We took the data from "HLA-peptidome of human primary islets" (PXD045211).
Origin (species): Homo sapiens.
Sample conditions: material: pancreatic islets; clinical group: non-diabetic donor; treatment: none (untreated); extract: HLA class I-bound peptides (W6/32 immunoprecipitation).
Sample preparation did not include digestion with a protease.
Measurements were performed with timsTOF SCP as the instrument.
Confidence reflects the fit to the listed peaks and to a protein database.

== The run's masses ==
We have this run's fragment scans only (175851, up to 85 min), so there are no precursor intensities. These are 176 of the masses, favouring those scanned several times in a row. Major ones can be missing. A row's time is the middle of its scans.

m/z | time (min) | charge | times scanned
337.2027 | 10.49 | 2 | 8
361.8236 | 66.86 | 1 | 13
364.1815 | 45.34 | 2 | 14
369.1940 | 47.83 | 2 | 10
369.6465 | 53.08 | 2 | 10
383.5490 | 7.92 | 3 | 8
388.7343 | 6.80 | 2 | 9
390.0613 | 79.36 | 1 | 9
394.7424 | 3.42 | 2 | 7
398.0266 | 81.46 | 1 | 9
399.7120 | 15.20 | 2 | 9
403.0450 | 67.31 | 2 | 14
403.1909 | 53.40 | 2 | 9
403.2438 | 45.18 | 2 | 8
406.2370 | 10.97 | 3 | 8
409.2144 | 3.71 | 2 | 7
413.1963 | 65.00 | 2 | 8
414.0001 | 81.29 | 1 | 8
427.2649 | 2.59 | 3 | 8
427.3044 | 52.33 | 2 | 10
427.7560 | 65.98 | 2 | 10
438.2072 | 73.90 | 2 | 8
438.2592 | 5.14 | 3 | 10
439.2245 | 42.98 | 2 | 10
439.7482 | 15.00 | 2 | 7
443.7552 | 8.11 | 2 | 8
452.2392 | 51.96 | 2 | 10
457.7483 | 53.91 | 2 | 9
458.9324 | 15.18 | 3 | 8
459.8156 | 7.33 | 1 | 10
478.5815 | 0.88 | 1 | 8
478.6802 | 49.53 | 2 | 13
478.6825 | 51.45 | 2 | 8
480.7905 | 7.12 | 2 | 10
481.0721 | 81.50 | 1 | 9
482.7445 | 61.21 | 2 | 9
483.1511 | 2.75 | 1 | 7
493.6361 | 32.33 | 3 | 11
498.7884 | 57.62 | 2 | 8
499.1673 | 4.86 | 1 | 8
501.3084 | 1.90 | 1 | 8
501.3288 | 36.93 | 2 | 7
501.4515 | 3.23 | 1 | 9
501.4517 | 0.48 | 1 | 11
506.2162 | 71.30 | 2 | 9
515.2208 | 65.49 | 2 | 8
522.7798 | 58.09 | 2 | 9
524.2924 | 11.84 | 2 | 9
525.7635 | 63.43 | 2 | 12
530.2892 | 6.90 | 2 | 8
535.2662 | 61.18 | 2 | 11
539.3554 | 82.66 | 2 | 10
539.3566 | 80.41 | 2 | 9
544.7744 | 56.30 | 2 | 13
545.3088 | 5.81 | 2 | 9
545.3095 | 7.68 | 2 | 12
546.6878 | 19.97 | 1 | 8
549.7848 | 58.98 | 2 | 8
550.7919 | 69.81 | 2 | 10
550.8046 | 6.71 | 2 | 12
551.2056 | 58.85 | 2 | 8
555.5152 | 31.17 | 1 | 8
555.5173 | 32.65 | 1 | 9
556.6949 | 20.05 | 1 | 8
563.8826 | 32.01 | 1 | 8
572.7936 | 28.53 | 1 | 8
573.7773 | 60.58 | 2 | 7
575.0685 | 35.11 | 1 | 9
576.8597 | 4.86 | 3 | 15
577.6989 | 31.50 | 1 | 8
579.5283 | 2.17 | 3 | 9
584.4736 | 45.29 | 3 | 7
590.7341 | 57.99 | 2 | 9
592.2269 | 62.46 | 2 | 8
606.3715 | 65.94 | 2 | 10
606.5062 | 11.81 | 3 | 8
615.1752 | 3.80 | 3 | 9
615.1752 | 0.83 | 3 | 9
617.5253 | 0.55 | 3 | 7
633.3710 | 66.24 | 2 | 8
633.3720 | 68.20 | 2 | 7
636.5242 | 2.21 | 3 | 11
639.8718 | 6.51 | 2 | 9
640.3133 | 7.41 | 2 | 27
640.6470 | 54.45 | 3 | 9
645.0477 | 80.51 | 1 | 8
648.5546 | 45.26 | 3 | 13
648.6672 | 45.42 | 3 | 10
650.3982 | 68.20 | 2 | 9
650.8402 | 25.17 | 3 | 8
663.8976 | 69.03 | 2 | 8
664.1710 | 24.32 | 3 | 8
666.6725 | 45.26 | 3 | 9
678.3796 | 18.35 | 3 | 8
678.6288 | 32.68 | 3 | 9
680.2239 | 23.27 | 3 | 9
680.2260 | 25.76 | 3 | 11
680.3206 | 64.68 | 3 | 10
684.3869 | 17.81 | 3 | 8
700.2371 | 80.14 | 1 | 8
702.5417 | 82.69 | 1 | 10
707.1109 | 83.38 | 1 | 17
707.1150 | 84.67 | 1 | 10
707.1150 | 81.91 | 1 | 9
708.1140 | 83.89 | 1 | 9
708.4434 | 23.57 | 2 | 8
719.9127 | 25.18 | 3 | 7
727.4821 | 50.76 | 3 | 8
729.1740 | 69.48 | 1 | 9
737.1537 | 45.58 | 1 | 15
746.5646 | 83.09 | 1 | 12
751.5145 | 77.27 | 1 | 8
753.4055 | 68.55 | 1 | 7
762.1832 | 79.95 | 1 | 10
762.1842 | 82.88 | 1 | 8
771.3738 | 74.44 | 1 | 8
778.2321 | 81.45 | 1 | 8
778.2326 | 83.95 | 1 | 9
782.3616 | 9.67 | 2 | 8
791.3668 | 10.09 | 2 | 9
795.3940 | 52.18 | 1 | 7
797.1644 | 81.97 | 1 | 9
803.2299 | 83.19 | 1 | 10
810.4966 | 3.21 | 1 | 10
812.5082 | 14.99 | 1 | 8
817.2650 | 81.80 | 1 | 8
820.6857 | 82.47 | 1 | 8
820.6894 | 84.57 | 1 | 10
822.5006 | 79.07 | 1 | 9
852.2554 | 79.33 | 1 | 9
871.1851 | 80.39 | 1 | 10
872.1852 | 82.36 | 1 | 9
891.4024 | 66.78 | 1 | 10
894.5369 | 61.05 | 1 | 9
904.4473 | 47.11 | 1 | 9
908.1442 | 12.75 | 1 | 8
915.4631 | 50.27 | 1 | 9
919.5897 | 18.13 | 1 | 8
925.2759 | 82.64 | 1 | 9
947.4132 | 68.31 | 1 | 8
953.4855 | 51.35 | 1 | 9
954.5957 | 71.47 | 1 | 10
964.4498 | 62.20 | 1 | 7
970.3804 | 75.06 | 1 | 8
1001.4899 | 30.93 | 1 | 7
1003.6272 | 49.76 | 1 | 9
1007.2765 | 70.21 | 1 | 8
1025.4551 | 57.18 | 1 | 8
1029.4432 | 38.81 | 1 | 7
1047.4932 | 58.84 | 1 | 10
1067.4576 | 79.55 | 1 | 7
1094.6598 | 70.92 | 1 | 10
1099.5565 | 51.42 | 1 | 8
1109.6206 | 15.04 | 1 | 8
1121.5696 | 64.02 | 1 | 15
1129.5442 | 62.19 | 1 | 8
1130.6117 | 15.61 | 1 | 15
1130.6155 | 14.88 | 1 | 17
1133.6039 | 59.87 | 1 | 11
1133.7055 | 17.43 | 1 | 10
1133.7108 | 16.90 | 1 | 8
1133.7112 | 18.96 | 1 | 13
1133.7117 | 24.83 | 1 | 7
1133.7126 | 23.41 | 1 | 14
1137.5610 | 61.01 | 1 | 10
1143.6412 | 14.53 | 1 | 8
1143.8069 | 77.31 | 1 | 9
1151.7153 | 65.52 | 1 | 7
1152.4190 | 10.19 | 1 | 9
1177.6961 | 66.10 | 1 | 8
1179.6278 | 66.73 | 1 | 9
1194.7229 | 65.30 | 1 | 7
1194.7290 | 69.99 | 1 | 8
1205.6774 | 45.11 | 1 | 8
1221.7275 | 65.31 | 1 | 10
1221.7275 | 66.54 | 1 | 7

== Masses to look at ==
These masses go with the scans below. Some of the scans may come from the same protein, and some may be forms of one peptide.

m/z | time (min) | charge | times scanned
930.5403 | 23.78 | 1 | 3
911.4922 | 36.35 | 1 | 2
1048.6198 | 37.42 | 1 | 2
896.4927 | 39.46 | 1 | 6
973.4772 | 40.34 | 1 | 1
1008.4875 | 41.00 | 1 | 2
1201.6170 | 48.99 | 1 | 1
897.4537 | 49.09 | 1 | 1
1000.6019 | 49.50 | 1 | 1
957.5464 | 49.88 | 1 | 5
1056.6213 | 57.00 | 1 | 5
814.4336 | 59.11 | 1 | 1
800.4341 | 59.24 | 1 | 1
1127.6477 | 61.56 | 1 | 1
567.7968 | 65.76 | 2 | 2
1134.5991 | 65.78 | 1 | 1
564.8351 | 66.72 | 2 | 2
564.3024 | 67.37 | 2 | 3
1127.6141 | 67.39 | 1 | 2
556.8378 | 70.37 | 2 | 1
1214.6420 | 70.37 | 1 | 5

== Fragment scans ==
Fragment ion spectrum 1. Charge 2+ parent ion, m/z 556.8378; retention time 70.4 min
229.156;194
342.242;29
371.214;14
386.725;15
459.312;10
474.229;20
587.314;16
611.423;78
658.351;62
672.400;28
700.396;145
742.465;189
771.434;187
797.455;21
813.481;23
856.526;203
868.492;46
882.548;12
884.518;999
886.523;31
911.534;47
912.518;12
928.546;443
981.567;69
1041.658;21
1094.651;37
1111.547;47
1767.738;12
ID: ALWMRLLPL
P(correct): 99%
From: Insulin (INS, P01308) (or a close relative)
Peak labels: 884.518 b7+, 928.546 y7+, 856.526 a7+, 229.156 y2+, 742.465 y6+, 771.434 b6+, 611.423 y5+, 981.567 b8+, 658.351 b5+, 911.534 y7-NH3+, 342.242 y3+, 474.229 int WMR, 587.314 int LWMR, 371.214 b3+

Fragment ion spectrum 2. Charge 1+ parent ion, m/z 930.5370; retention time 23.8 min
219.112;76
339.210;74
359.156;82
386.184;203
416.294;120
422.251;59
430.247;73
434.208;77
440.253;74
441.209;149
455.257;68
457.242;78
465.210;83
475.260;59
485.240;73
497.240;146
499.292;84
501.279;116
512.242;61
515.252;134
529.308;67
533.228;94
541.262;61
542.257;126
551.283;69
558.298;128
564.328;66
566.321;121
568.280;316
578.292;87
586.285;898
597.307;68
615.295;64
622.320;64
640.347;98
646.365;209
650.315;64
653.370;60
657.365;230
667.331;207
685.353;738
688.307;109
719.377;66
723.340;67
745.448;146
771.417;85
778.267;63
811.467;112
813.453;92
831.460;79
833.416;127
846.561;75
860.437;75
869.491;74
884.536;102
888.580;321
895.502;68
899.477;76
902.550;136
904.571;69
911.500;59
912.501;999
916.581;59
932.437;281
ID: GQVTEAVKV
P(correct): 99%
From: Aldo-keto reductase family 1 member B1 (AKR1B1, P15121)
Peak labels: 912.501 precursor-H2O+, 586.285 b6+, 685.353 b7+, 568.280 b6-H2O+, 657.365 a7+, 646.365 y6+, 667.331 b7-H2O+, 497.240 b5-H2O+, 745.448 y7+, 515.252 b5+, 558.298 a6+, 416.294 y4+, 813.453 b8+

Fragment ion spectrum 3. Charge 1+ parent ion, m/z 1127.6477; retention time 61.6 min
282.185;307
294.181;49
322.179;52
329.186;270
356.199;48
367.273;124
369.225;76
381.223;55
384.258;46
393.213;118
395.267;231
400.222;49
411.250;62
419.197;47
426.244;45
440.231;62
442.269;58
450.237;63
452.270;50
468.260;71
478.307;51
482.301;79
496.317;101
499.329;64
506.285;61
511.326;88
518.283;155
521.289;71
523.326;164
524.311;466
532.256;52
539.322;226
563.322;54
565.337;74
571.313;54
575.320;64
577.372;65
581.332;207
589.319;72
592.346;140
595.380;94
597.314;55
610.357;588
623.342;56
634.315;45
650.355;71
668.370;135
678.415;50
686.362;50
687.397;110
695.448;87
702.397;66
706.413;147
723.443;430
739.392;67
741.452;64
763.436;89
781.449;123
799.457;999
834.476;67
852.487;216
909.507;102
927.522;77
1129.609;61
ID: SLQPLALEGSL
P(correct): 99%
From: Insulin (INS, P01308)
Peak labels: 799.457 y8+, 610.357 b6+, 524.311 int PLALE, 723.443 b7+, 282.185 int PLA, 329.186 b3+, 395.267 int PLAL, 539.322 b5+, 852.487 b8+, 581.332 int PLALEG, 518.283 y5+, 706.413 b7-NH3+, 592.346 b6-H2O+, 781.449 y8-H2O+, 909.507 b9+, 511.326 a5+, 695.448 a7+, 927.522 y9+, 589.319 y6+, 834.476 b8-H2O+, 702.397 y7+, 571.313 y6-H2O+

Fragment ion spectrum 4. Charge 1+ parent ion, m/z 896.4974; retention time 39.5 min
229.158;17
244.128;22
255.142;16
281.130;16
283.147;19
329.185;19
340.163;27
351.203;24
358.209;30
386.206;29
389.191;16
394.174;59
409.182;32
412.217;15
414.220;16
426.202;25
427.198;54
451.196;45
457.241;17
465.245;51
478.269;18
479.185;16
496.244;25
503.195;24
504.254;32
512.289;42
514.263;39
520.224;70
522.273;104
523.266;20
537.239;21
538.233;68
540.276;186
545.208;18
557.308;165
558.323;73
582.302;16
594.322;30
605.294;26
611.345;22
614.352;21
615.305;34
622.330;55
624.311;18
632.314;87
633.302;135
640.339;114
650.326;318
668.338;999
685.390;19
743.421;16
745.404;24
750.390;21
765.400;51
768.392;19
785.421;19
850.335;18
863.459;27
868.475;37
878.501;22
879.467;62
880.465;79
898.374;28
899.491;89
ID: GPGAGSLQPL
P(correct): 98%
From: Insulin (INS, P01308)
Peak labels: 668.338 b8+, 650.326 b8-H2O+, 540.276 b7+, 557.308 y5+, 640.339 a8+, 522.273 b7-H2O+, 879.467 precursor-NH3+, 427.198 b6+, 765.400 b9+, 512.289 a7+, 409.182 b6-H2O+, 386.206 int GSLQ, 340.163 b5+, 878.501 precursor-H2O+, 614.352 y6+, 283.147 b4+, 329.185 int SLQ, 685.390 y7+, 229.158 y2+, 255.142 a4+

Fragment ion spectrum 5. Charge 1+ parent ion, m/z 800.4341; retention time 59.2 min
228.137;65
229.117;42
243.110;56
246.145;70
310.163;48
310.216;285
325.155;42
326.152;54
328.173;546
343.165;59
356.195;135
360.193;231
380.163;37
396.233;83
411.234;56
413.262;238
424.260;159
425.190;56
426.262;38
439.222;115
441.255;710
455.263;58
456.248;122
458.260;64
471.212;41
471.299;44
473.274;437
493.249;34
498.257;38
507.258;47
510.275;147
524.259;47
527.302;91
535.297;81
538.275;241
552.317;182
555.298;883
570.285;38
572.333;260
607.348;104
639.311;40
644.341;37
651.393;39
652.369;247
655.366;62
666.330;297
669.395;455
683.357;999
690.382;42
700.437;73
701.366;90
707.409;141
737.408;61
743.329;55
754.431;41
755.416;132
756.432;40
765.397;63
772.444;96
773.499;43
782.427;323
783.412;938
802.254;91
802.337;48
ID: MPVLNQV
P(correct): 90%
Peak labels: 683.357 b6+, 783.412 precursor-NH3+, 555.298 b5+, 441.255 b4+, 328.173 b3+, 669.395 y6+, 473.274 y4+, 782.427 precursor-H2O+, 666.330 b6-NH3+, 310.216 int PVL, 652.369 y6-NH3+, 538.275 b5-NH3+, 413.262 a4+, 360.193 y3+, 552.317 int PVLNQ, 424.260 int PVLN, 356.195 int LNQ, 456.248 y4-NH3+, 527.302 a5+, 246.145 y2+, 228.137 y2-H2O+, 655.366 a6+, 455.263 y4-H2O+, 243.110 int NQ

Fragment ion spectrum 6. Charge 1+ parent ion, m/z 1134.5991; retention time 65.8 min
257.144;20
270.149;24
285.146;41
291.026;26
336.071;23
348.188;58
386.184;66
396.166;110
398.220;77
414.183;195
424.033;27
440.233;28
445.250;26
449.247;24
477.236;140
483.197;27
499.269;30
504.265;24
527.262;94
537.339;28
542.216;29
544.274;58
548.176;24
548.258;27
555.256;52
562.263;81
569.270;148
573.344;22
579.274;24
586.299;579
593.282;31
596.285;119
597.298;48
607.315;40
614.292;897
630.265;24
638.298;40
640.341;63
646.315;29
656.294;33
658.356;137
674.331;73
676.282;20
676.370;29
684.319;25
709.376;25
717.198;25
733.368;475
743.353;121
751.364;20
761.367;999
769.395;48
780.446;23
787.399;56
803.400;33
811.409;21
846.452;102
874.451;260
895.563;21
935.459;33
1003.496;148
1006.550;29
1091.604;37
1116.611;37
ID: SLFEHFIEL
P(correct): 99%
From: WD repeat and FYVE domain-containing protein 3 (WDFY3, Q8IZQ1)
Peak labels: 761.367 b6+, 614.292 b5+, 586.299 a5+, 733.368 a6+, 874.451 b7+, 414.183 int FEH, 1003.496 b8+, 477.236 b4+, 658.356 y5+, 743.353 b6-H2O+, 596.285 b5-H2O+, 396.166 int FEH-H2O, 846.452 a7+, 527.262 int LFEH, 398.220 int HFI, 640.341 y5-H2O+, 348.188 b3+, 787.399 y6+, 597.298 b5-H2O+ iso1, 769.395 y6-H2O+, 449.247 a4+

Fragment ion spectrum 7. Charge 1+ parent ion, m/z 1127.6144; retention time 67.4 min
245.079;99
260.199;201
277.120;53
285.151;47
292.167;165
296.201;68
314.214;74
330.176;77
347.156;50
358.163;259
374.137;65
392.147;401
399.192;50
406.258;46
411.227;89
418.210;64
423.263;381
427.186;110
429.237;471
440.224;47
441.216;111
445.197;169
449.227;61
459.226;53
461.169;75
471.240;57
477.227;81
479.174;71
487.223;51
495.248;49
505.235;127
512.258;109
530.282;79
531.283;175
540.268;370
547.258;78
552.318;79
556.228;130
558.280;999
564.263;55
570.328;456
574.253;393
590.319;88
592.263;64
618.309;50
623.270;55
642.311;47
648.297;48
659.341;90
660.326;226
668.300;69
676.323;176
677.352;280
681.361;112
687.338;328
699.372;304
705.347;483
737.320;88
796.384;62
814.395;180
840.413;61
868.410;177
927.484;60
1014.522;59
ID: SLLDEFYKL
P(correct): 99%
From: Caprin-1 (CAPRIN1, Q14444)
Peak labels: 558.280 b5+, 705.347 b6+, 429.237 b4+, 570.328 y4+, 392.147 int DEF, 423.263 y3+, 540.268 b5-H2O+, 687.338 b6-H2O+, 699.372 y5+, 677.352 a6+, 358.163 int LDE, 260.199 y2+, 814.395 y6+, 868.410 b7+, 292.167 int YK, 505.235 int LDEF, 681.361 y5-H2O+, 245.079 int DE, 411.227 b4-H2O+, 552.318 y4-H2O+, 530.282 a5+, 314.214 b3+, 374.137 int DEF-H2O, 796.384 y6-H2O+, 840.413 a7+, 927.484 y7+, 471.240 int LLDE, 277.120 int EF

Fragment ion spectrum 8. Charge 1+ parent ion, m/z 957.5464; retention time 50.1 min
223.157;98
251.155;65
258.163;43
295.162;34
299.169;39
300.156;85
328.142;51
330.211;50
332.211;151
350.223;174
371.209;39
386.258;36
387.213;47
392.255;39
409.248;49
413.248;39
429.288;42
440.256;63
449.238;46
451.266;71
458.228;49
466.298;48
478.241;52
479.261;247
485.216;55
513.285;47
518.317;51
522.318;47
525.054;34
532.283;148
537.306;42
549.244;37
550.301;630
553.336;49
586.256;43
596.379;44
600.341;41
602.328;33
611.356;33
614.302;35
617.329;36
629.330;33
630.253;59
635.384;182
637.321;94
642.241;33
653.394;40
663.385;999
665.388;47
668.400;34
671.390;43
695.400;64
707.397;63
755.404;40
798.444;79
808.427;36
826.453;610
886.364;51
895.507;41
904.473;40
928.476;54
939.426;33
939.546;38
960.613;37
ID: HLVEALYL
P(correct): 99%
From: Insulin (INS, P01308) (or a close relative)
Peak labels: 663.385 b6+, 550.301 b5+, 826.453 b7+, 479.261 b4+, 635.384 a6+, 350.223 b3+, 532.283 b5-H2O+, 223.157 a2+, 300.156 int VEA, 798.444 a7+, 451.266 a4+, 251.155 b2+, 707.397 y6+, 413.248 int LVEA, 939.546 precursor-H2O+, 808.427 b7-H2O+, 295.162 y2+

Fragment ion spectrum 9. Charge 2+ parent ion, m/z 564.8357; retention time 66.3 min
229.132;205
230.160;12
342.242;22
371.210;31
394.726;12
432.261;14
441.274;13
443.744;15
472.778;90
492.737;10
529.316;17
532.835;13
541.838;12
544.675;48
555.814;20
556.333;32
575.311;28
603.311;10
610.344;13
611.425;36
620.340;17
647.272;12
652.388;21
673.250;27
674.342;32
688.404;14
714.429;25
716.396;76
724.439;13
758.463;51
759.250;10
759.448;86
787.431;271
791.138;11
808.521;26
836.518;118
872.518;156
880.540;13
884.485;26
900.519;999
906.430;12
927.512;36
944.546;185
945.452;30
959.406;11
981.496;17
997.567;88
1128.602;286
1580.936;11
Compared with scan 1, the neutral mass is about 16.00 Da heavier. Recurring here: that scan's b3+, y3+ and y5+. Moved by the same mass: that scan's b5+ to 674.342, b6+ to 787.431, b7+ to 900.519, b8+ to 997.567, y6+ to 758.463.
ID: ALWM[Oxidation]RLLPL
P(correct): 99%
From: Insulin (INS, P01308) (or a close relative)
Peak labels: 900.519 b7+, 787.431 b6+, 944.546 y7+, 872.518 a7+, 836.518 b7-CH4SO+, 472.778 y7++, 997.567 b8+, 759.448 a6+, 758.463 y6+, 927.512 y7-NH3+, 611.425 y5+, 556.333 precursor-NH3++, 674.342 b5+, 371.210 b3+, 342.242 y3+, 529.316 y8++, 532.835 precursor-CH4SO++, 610.344 b5-CH4SO+, 880.540 y7-CH4SO+, 603.311 int LWM[Oxidation]R

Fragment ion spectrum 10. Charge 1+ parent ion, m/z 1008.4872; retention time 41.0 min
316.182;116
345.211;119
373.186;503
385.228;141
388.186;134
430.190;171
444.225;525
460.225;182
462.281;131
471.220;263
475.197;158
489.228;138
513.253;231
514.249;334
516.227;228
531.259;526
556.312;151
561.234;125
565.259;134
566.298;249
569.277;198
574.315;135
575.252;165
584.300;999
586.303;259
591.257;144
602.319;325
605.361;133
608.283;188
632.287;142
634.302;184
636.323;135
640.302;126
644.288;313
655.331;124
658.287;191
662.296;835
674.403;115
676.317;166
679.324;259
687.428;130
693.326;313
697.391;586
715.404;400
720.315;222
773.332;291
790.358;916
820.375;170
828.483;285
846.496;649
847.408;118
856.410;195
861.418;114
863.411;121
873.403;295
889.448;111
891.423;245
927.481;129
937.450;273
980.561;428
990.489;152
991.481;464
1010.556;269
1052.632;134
ID: APFQSMQTV
P(correct): 98%
From: Caprin-1 (CAPRIN1, Q14444)
Peak labels: 790.358 b7+, 662.296 b6+, 531.259 b5+, 444.225 b4+, 373.186 int PFQ, 693.326 y6+, 644.288 b6-H2O+, 873.403 b8-H2O+, 773.332 b7-NH3+, 937.450 y8+, 513.253 b5-H2O+, 634.302 a6+, 460.225 y4-H2O+, 475.197 int QSMQ, 591.257 int PFQSM, 565.259 y5+

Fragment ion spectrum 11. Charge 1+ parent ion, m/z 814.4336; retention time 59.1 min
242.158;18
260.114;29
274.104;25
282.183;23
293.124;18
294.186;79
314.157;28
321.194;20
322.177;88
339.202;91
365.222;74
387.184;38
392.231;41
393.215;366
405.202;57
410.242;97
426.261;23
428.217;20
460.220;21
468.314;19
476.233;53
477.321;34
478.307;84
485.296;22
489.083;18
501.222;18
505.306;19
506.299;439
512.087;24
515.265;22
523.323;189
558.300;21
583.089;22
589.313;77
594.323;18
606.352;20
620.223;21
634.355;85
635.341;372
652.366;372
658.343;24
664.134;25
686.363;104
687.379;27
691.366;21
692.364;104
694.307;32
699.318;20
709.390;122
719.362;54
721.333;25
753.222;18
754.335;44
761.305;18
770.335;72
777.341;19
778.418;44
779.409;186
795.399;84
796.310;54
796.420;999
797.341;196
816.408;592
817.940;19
ID: QPLALEGS
P(correct): 99%
From: Insulin (INS, P01308)
Peak labels: 796.420 precursor-H2O+, 506.299 b5-NH3+, 635.341 b6-NH3+, 652.366 b6+, 393.215 b4-NH3+, 523.323 b5+, 709.390 b7+, 686.363 y7+, 692.364 b7-NH3+, 410.242 b4+, 339.202 b3+, 634.355 b6-H2O+, 589.313 y6+, 405.202 y4+, 476.233 y5+, 392.231 b4-H2O+, 387.184 y4-H2O+, 274.104 y3-H2O+, 282.183 int PLA, 691.366 b7-H2O+, 505.306 b5-H2O+

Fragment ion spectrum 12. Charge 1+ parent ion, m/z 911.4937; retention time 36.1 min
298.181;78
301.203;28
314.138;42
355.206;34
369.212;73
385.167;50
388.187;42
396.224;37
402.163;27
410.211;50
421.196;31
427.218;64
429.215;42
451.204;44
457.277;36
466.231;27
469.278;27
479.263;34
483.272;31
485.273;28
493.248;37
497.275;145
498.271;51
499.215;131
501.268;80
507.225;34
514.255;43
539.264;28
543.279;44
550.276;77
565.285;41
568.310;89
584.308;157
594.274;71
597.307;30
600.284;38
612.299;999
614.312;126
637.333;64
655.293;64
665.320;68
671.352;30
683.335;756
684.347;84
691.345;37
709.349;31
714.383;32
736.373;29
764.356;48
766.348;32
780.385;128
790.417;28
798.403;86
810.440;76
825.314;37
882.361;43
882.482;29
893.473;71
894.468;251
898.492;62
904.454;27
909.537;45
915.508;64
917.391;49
ID: TPVAQADPL
P(correct): 99%
From: Caprin-1 (CAPRIN1, Q14444)
Peak labels: 683.335 b7+, 894.468 precursor-NH3+, 497.275 b5+, 780.385 b8+, 614.312 y6+, 568.310 b6+, 684.347 b7+ iso1, 298.181 b3+, 810.440 y8+, 369.212 b4+, 893.473 precursor-H2O+, 665.320 b7-H2O+, 498.271 b5+ iso1, 543.279 y5+, 396.224 int PVAQ, 479.263 b5-H2O+, 469.278 a5+

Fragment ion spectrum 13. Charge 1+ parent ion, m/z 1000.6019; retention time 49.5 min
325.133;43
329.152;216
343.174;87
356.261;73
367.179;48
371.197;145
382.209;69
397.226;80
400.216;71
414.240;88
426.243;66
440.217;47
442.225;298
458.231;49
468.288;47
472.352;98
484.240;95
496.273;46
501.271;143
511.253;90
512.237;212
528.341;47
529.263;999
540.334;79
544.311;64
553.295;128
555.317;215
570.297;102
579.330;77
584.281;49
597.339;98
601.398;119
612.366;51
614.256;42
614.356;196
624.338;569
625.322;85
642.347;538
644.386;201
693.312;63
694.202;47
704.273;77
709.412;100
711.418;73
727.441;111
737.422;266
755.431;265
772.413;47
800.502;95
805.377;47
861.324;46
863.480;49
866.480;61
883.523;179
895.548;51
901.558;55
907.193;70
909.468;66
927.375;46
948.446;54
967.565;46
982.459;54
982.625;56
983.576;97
ID: SIAQEILKV
P(correct): 95%
From: Rap guanine nucleotide exchange factor 5 (RAPGEF5, Q92565)
Peak labels: 529.263 b5+, 624.338 b6-H2O+, 642.347 b6+, 442.225 int IAQE, 737.422 b7-H2O+, 755.431 b7+, 329.152 int AQE, 512.237 b5-NH3+, 614.356 a6+, 883.523 b8+, 371.197 int QEI, 501.271 a5+, 601.398 y5+, 727.441 a7+, 472.352 y4+, 983.576 precursor-NH3+, 800.502 y7+, 511.253 b5-H2O+, 625.322 b6-NH3+, 400.216 b4+, 382.209 b4-H2O+, 866.480 b8-NH3+, 895.548 y8-H2O+

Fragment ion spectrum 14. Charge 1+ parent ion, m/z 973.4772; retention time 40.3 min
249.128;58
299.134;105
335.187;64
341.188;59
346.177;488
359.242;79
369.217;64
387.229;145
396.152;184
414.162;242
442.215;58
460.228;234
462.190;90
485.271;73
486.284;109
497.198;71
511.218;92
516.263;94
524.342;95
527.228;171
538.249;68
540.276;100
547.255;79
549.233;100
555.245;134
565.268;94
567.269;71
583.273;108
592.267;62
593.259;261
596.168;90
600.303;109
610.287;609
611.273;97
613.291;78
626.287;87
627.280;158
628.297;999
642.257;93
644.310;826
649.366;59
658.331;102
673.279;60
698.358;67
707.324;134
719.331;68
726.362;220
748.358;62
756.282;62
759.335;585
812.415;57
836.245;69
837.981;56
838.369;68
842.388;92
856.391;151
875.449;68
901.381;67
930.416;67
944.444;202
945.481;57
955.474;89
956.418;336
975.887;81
ID: TIDPSNPMV
P(correct): 99%
From: RNA polymerase-associated protein CTR9 homolog (CTR9, Q6PD62)
Peak labels: 628.297 b6+, 644.310 y6+, 610.287 b6-H2O+, 759.335 y7+, 346.177 y3+, 414.162 int DPSN, 460.228 y4+, 527.228 int PSNPM, 627.280 y6-NH3+, 856.391 b8+, 600.303 a6+, 299.134 int PSN, 611.273 b6-NH3+, 547.255 y5+, 838.369 b8-H2O+, 249.128 y2+, 442.215 y4-H2O+

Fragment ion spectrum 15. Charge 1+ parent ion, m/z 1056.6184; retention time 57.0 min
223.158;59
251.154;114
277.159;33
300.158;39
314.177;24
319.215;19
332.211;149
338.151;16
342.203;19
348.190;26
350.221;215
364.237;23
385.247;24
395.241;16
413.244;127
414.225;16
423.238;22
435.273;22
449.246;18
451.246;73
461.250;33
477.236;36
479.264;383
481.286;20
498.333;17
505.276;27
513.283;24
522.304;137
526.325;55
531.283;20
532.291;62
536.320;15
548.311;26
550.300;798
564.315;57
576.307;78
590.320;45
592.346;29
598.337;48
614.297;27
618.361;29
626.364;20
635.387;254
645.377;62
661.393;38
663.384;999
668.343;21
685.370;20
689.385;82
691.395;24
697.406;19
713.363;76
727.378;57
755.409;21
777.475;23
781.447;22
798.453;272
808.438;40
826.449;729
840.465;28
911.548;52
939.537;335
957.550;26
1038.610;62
Compared with scan 8, this peptide measures about 99.07 Da heavier. Recurring here: that scan's b2+, b3+, b4+, b5+, b6+ and b7+.
ID: HLVEALYLV
P(correct): 99%
From: Insulin (INS, P01308) (or a close relative)
Peak labels: 663.384 b6+, 550.300 b5+, 826.449 b7+, 479.264 b4+, 939.537 b8+, 798.453 a7+, 635.387 a6+, 350.221 b3+, 522.304 a5+, 413.244 int LVEA, 251.154 b2+, 689.385 y6-H2O+, 1038.610 precursor-H2O+, 645.377 b6-H2O+, 532.291 b5-H2O+, 223.158 a2+, 911.548 a8+, 808.438 b7-H2O+, 300.158 int VEA, 477.236 int EALY, 277.159 int LY, 461.250 b4-H2O+, 348.190 int ALY, 314.177 int EAL, 342.203 int LVE

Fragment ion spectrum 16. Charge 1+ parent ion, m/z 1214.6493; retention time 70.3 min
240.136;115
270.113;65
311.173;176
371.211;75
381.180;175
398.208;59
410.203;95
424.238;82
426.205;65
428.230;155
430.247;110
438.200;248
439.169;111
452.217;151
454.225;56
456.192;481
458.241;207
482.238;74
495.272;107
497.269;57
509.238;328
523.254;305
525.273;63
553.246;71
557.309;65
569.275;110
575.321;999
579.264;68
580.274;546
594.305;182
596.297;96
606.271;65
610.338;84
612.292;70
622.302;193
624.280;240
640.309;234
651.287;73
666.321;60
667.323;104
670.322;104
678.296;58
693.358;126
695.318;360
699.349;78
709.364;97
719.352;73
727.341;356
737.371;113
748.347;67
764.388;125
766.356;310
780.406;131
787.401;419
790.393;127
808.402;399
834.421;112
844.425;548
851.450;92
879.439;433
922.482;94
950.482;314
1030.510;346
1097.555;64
ID: ALWGPDPAAAFV
P(correct): 90%
From: Insulin (INS, P01308) (or a close relative)
Peak labels: 575.321 y6+, 844.425 y9+, 456.192 int WGPD, 879.439 b9+, 787.401 y8+, 808.402 b8+, 1030.510 y10+, 950.482 b10+, 523.254 int PDPAAA, 640.309 b6+, 458.241 int PAAAF, 622.302 b6-H2O+, 311.173 int PAAA, 381.180 int PDPA, 428.230 b4+, 452.217 int PDPAA, 780.406 a8+, 790.393 b8-H2O+, 240.136 int PAA, 737.371 b7+, 709.364 a7+, 922.482 a10+, 851.450 a9+, 371.211 b3+, 719.352 b7-H2O+, 270.113 int GPD, 1097.555 b11+, 525.273 b5+

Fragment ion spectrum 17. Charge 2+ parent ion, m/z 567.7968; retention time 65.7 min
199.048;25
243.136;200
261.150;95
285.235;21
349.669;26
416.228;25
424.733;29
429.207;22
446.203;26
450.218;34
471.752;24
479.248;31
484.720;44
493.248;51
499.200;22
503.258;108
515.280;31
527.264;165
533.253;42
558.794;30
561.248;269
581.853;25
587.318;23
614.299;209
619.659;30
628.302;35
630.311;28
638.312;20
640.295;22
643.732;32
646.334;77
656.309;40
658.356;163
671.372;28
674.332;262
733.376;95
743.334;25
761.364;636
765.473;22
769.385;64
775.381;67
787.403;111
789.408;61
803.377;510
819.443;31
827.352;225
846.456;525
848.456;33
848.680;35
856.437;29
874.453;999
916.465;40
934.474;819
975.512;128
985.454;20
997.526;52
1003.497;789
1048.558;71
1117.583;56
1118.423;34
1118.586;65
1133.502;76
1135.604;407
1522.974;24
Same neutral mass as scan 6, at another charge and at about the same time. The peaks in common include scan 6's b5+, b6+, b7+, b8+, y5+ and y6+.
ID: SLFEHFIEL
P(correct): 99%
From: WD repeat and FYVE domain-containing protein 3 (WDFY3, Q8IZQ1)
Peak labels: 874.453 b7+, 934.474 y7+, 1003.497 b8+, 761.364 b6+, 846.456 a7+, 561.248 int FEHF, 614.299 b5+, 243.136 y2-H2O+, 527.264 int LFEH, 658.356 y5+, 975.512 a8+, 787.403 y6+, 733.376 a6+, 261.150 y2+, 769.385 y6-H2O+, 493.248 b8-H2O++, 916.465 y7-H2O+, 515.280 y8-H2O++, 558.794 precursor-H2O++, 856.437 b7-H2O+

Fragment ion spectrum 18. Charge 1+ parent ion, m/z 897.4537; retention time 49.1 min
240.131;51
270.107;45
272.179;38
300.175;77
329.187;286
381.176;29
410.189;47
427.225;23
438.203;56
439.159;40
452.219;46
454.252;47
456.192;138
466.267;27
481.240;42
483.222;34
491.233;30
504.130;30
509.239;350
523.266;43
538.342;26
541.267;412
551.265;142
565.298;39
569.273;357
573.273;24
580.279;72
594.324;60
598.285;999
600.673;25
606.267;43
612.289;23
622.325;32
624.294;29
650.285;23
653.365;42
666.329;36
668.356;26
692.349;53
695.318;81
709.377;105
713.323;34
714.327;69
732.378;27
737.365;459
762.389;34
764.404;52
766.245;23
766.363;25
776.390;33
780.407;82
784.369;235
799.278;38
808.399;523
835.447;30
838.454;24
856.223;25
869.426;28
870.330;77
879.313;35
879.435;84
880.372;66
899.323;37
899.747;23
ID: LWGPDPAAA
P(correct): 99%
From: Insulin (INS, P01308) (or a close relative)
Peak labels: 598.285 y7+, 808.399 b8+, 737.365 b7+, 541.267 y6+, 569.273 b5+, 329.187 y4+, 784.369 y8+, 551.265 b5-H2O+, 456.192 int WGPD, 709.377 a7+, 879.435 precursor-H2O+, 780.407 a8+, 300.175 b2+, 580.279 y7-H2O+, 454.252 b4+, 452.219 int PDPAA, 270.107 int GPD, 523.266 y6-H2O+, 272.179 a2+, 666.329 b6+, 381.176 int PDPA, 766.363 y8-H2O+

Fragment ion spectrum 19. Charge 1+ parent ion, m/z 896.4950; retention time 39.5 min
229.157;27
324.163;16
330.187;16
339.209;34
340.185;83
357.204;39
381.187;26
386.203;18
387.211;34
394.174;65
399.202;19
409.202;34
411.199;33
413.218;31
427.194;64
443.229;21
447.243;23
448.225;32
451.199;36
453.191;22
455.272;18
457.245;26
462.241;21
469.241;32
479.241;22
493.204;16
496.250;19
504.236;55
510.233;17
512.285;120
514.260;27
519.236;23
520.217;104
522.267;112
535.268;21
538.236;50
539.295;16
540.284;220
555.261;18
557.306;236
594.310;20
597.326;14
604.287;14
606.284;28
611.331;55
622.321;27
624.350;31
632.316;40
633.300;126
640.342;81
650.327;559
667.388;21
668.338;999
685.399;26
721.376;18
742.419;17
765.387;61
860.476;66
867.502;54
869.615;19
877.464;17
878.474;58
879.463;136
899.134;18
The same precursor as scan 4 and at about the same time. Recurring here: that scan's b6+, b7+, b8+, b9+, y2+ and y7+.
ID: GPGAGSLQPL
P(correct): 99%
From: Insulin (INS, P01308)
Peak labels: 668.338 b8+, 650.327 b8-H2O+, 540.284 b7+, 879.463 precursor-NH3+, 512.285 a7+, 522.267 b7-H2O+, 640.342 a8+, 427.194 b6+, 765.387 b9+, 878.474 precursor-H2O+, 357.204 y3+, 339.209 y3-H2O+, 229.157 y2+, 685.399 y7+, 667.388 y7-H2O+, 399.202 a6+, 386.203 int GSLQ, 742.419 y8+, 597.326 y6-NH3+

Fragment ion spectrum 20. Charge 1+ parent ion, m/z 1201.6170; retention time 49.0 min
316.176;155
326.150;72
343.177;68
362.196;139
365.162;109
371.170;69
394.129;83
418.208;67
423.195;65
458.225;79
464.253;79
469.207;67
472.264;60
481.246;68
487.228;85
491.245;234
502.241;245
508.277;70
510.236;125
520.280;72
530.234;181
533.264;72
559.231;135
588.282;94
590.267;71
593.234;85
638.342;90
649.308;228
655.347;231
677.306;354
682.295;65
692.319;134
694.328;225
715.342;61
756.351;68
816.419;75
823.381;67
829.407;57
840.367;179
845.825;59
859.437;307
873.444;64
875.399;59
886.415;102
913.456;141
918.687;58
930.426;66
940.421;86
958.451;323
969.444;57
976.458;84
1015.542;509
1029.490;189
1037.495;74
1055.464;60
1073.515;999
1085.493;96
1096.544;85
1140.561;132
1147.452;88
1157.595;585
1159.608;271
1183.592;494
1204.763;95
ID: GERGFFYTPK
P(correct): 99%
From: Insulin (INS, P01308) (or a close relative)
Peak labels: 1015.542 y8+, 1183.592 precursor-H2O+, 677.306 b6-NH3+, 958.451 b8+, 859.437 y7+, 655.347 y5+, 694.328 b6+, 530.234 b5-NH3+, 840.367 b7-NH3+, 940.421 b8-H2O+, 1037.495 b9-H2O+, 508.277 y4+, 343.177 b3+

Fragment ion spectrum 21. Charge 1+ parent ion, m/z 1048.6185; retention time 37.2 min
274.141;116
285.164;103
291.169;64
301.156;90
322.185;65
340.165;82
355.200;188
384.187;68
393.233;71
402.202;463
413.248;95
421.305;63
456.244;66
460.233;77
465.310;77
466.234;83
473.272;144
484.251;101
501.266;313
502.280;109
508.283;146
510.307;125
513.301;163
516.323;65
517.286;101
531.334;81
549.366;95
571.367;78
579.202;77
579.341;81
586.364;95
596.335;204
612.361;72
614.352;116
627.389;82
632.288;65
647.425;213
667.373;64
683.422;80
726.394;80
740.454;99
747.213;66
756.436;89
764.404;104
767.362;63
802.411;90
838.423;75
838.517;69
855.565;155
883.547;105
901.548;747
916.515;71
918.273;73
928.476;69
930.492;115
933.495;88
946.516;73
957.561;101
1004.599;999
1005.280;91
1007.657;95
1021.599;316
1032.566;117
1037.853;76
ID: TTAQVLIRF
P(correct): 99%
From: Aldo-keto reductase family 1 member B1 (AKR1B1, P15121) (or a close relative)
Peak labels: 402.202 b4+, 501.266 b5+, 647.425 y5+, 596.335 b6-H2O+, 473.272 a5+, 274.141 b3+, 614.352 b6+, 883.547 b8+, 484.251 b5-NH3+, 586.364 a6+, 301.156 int TAQ, 531.334 y4-NH3+, 384.187 b4-H2O+, 322.185 y2+

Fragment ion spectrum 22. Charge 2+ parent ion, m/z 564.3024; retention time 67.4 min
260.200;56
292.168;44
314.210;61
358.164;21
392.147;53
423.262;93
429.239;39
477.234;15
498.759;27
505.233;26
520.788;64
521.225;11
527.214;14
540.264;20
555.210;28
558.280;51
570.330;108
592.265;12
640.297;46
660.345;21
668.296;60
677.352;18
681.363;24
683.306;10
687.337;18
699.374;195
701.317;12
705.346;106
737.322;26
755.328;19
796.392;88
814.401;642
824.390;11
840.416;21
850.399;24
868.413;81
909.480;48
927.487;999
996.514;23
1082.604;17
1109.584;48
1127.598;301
The same neutral mass as scan 7, at another charge and at about the same time. Recurring here: scan 7's b6+, b7+, y2+, y3+, y4+, y5+, y6+ and y7+.
ID: SLLDEFYKL
P(correct): 99%
From: Caprin-1 (CAPRIN1, Q14444)
Peak labels: 927.487 y7+, 814.401 y6+, 1127.598 precursor+, 699.374 y5+, 570.330 y4+, 705.346 b6+, 423.262 y3+, 796.392 y6-H2O+, 868.413 b7+, 520.788 y8++, 314.210 b3+, 260.200 y2+, 392.147 int DEF, 558.280 b5+, 909.480 y7-H2O+, 292.168 int YK, 429.239 b4+, 555.210 int DEFY, 498.759 b8++, 505.233 int LDEF, 850.399 b7-H2O+, 681.363 y5-H2O+, 996.514 b8+, 358.164 int LDE, 840.416 a7+, 540.264 b5-H2O+, 687.337 b6-H2O+, 677.352 a6+

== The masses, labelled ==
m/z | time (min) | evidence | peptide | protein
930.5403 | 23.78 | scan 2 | GQVTEAVKV | AKR1B1
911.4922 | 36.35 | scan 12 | TPVAQADPL | CAPRIN1
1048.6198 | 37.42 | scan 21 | TTAQVLIRF | AKR1B1 (or a close relative)
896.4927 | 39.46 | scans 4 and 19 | GPGAGSLQPL | INS
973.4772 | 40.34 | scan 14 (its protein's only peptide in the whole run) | TIDPSNPMV | CTR9 (rests on one peptide)
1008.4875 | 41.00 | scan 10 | APFQSMQTV | CAPRIN1
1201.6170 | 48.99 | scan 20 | GERGFFYTPK | INS (or a close relative)
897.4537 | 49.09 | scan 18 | LWGPDPAAA | INS (or a close relative)
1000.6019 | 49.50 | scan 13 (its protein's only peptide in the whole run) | SIAQEILKV | RAPGEF5 (rests on one peptide)
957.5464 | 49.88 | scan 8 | HLVEALYL | INS (or a close relative)
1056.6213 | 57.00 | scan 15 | HLVEALYLV | INS (or a close relative)
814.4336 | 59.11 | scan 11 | QPLALEGS | INS
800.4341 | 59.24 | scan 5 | MPVLNQV | -
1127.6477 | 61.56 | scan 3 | SLQPLALEGSL | INS
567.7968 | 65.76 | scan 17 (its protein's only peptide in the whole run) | SLFEHFIEL | WDFY3 (rests on one peptide)
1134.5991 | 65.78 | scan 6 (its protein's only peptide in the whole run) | SLFEHFIEL | WDFY3 (rests on one peptide)
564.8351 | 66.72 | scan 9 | ALWM[Oxidation]RLLPL | INS (or a close relative)
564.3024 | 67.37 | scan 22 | SLLDEFYKL | CAPRIN1
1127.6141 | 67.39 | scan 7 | SLLDEFYKL | CAPRIN1
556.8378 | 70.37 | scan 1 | ALWMRLLPL | INS (or a close relative)
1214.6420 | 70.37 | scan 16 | ALWGPDPAAAFV | INS (or a close relative)

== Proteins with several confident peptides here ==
- Scans 1, 3, 4, 8, 9, 11, 15, 16, 18, 19 and 20: 9 peptides of Insulin (INS, P01308). These scans cover residues 2-10, 15-26, 34-42, 44-53 and 71-86 of its 110 residues. 6 of the peptides could also come from a close relative.
- Scans 2 and 21: 2 peptides of Aldo-keto reductase family 1 member B1 (AKR1B1, P15121). These scans cover residues 26-34 and 244-252 of its 316 residues. 1 of the peptides could also come from a close relative.
- Scans 7, 10, 12 and 22: 3 peptides of Caprin-1 (CAPRIN1, Q14444). These scans cover residues 184-192, 345-353 and 511-519 of its 709 residues.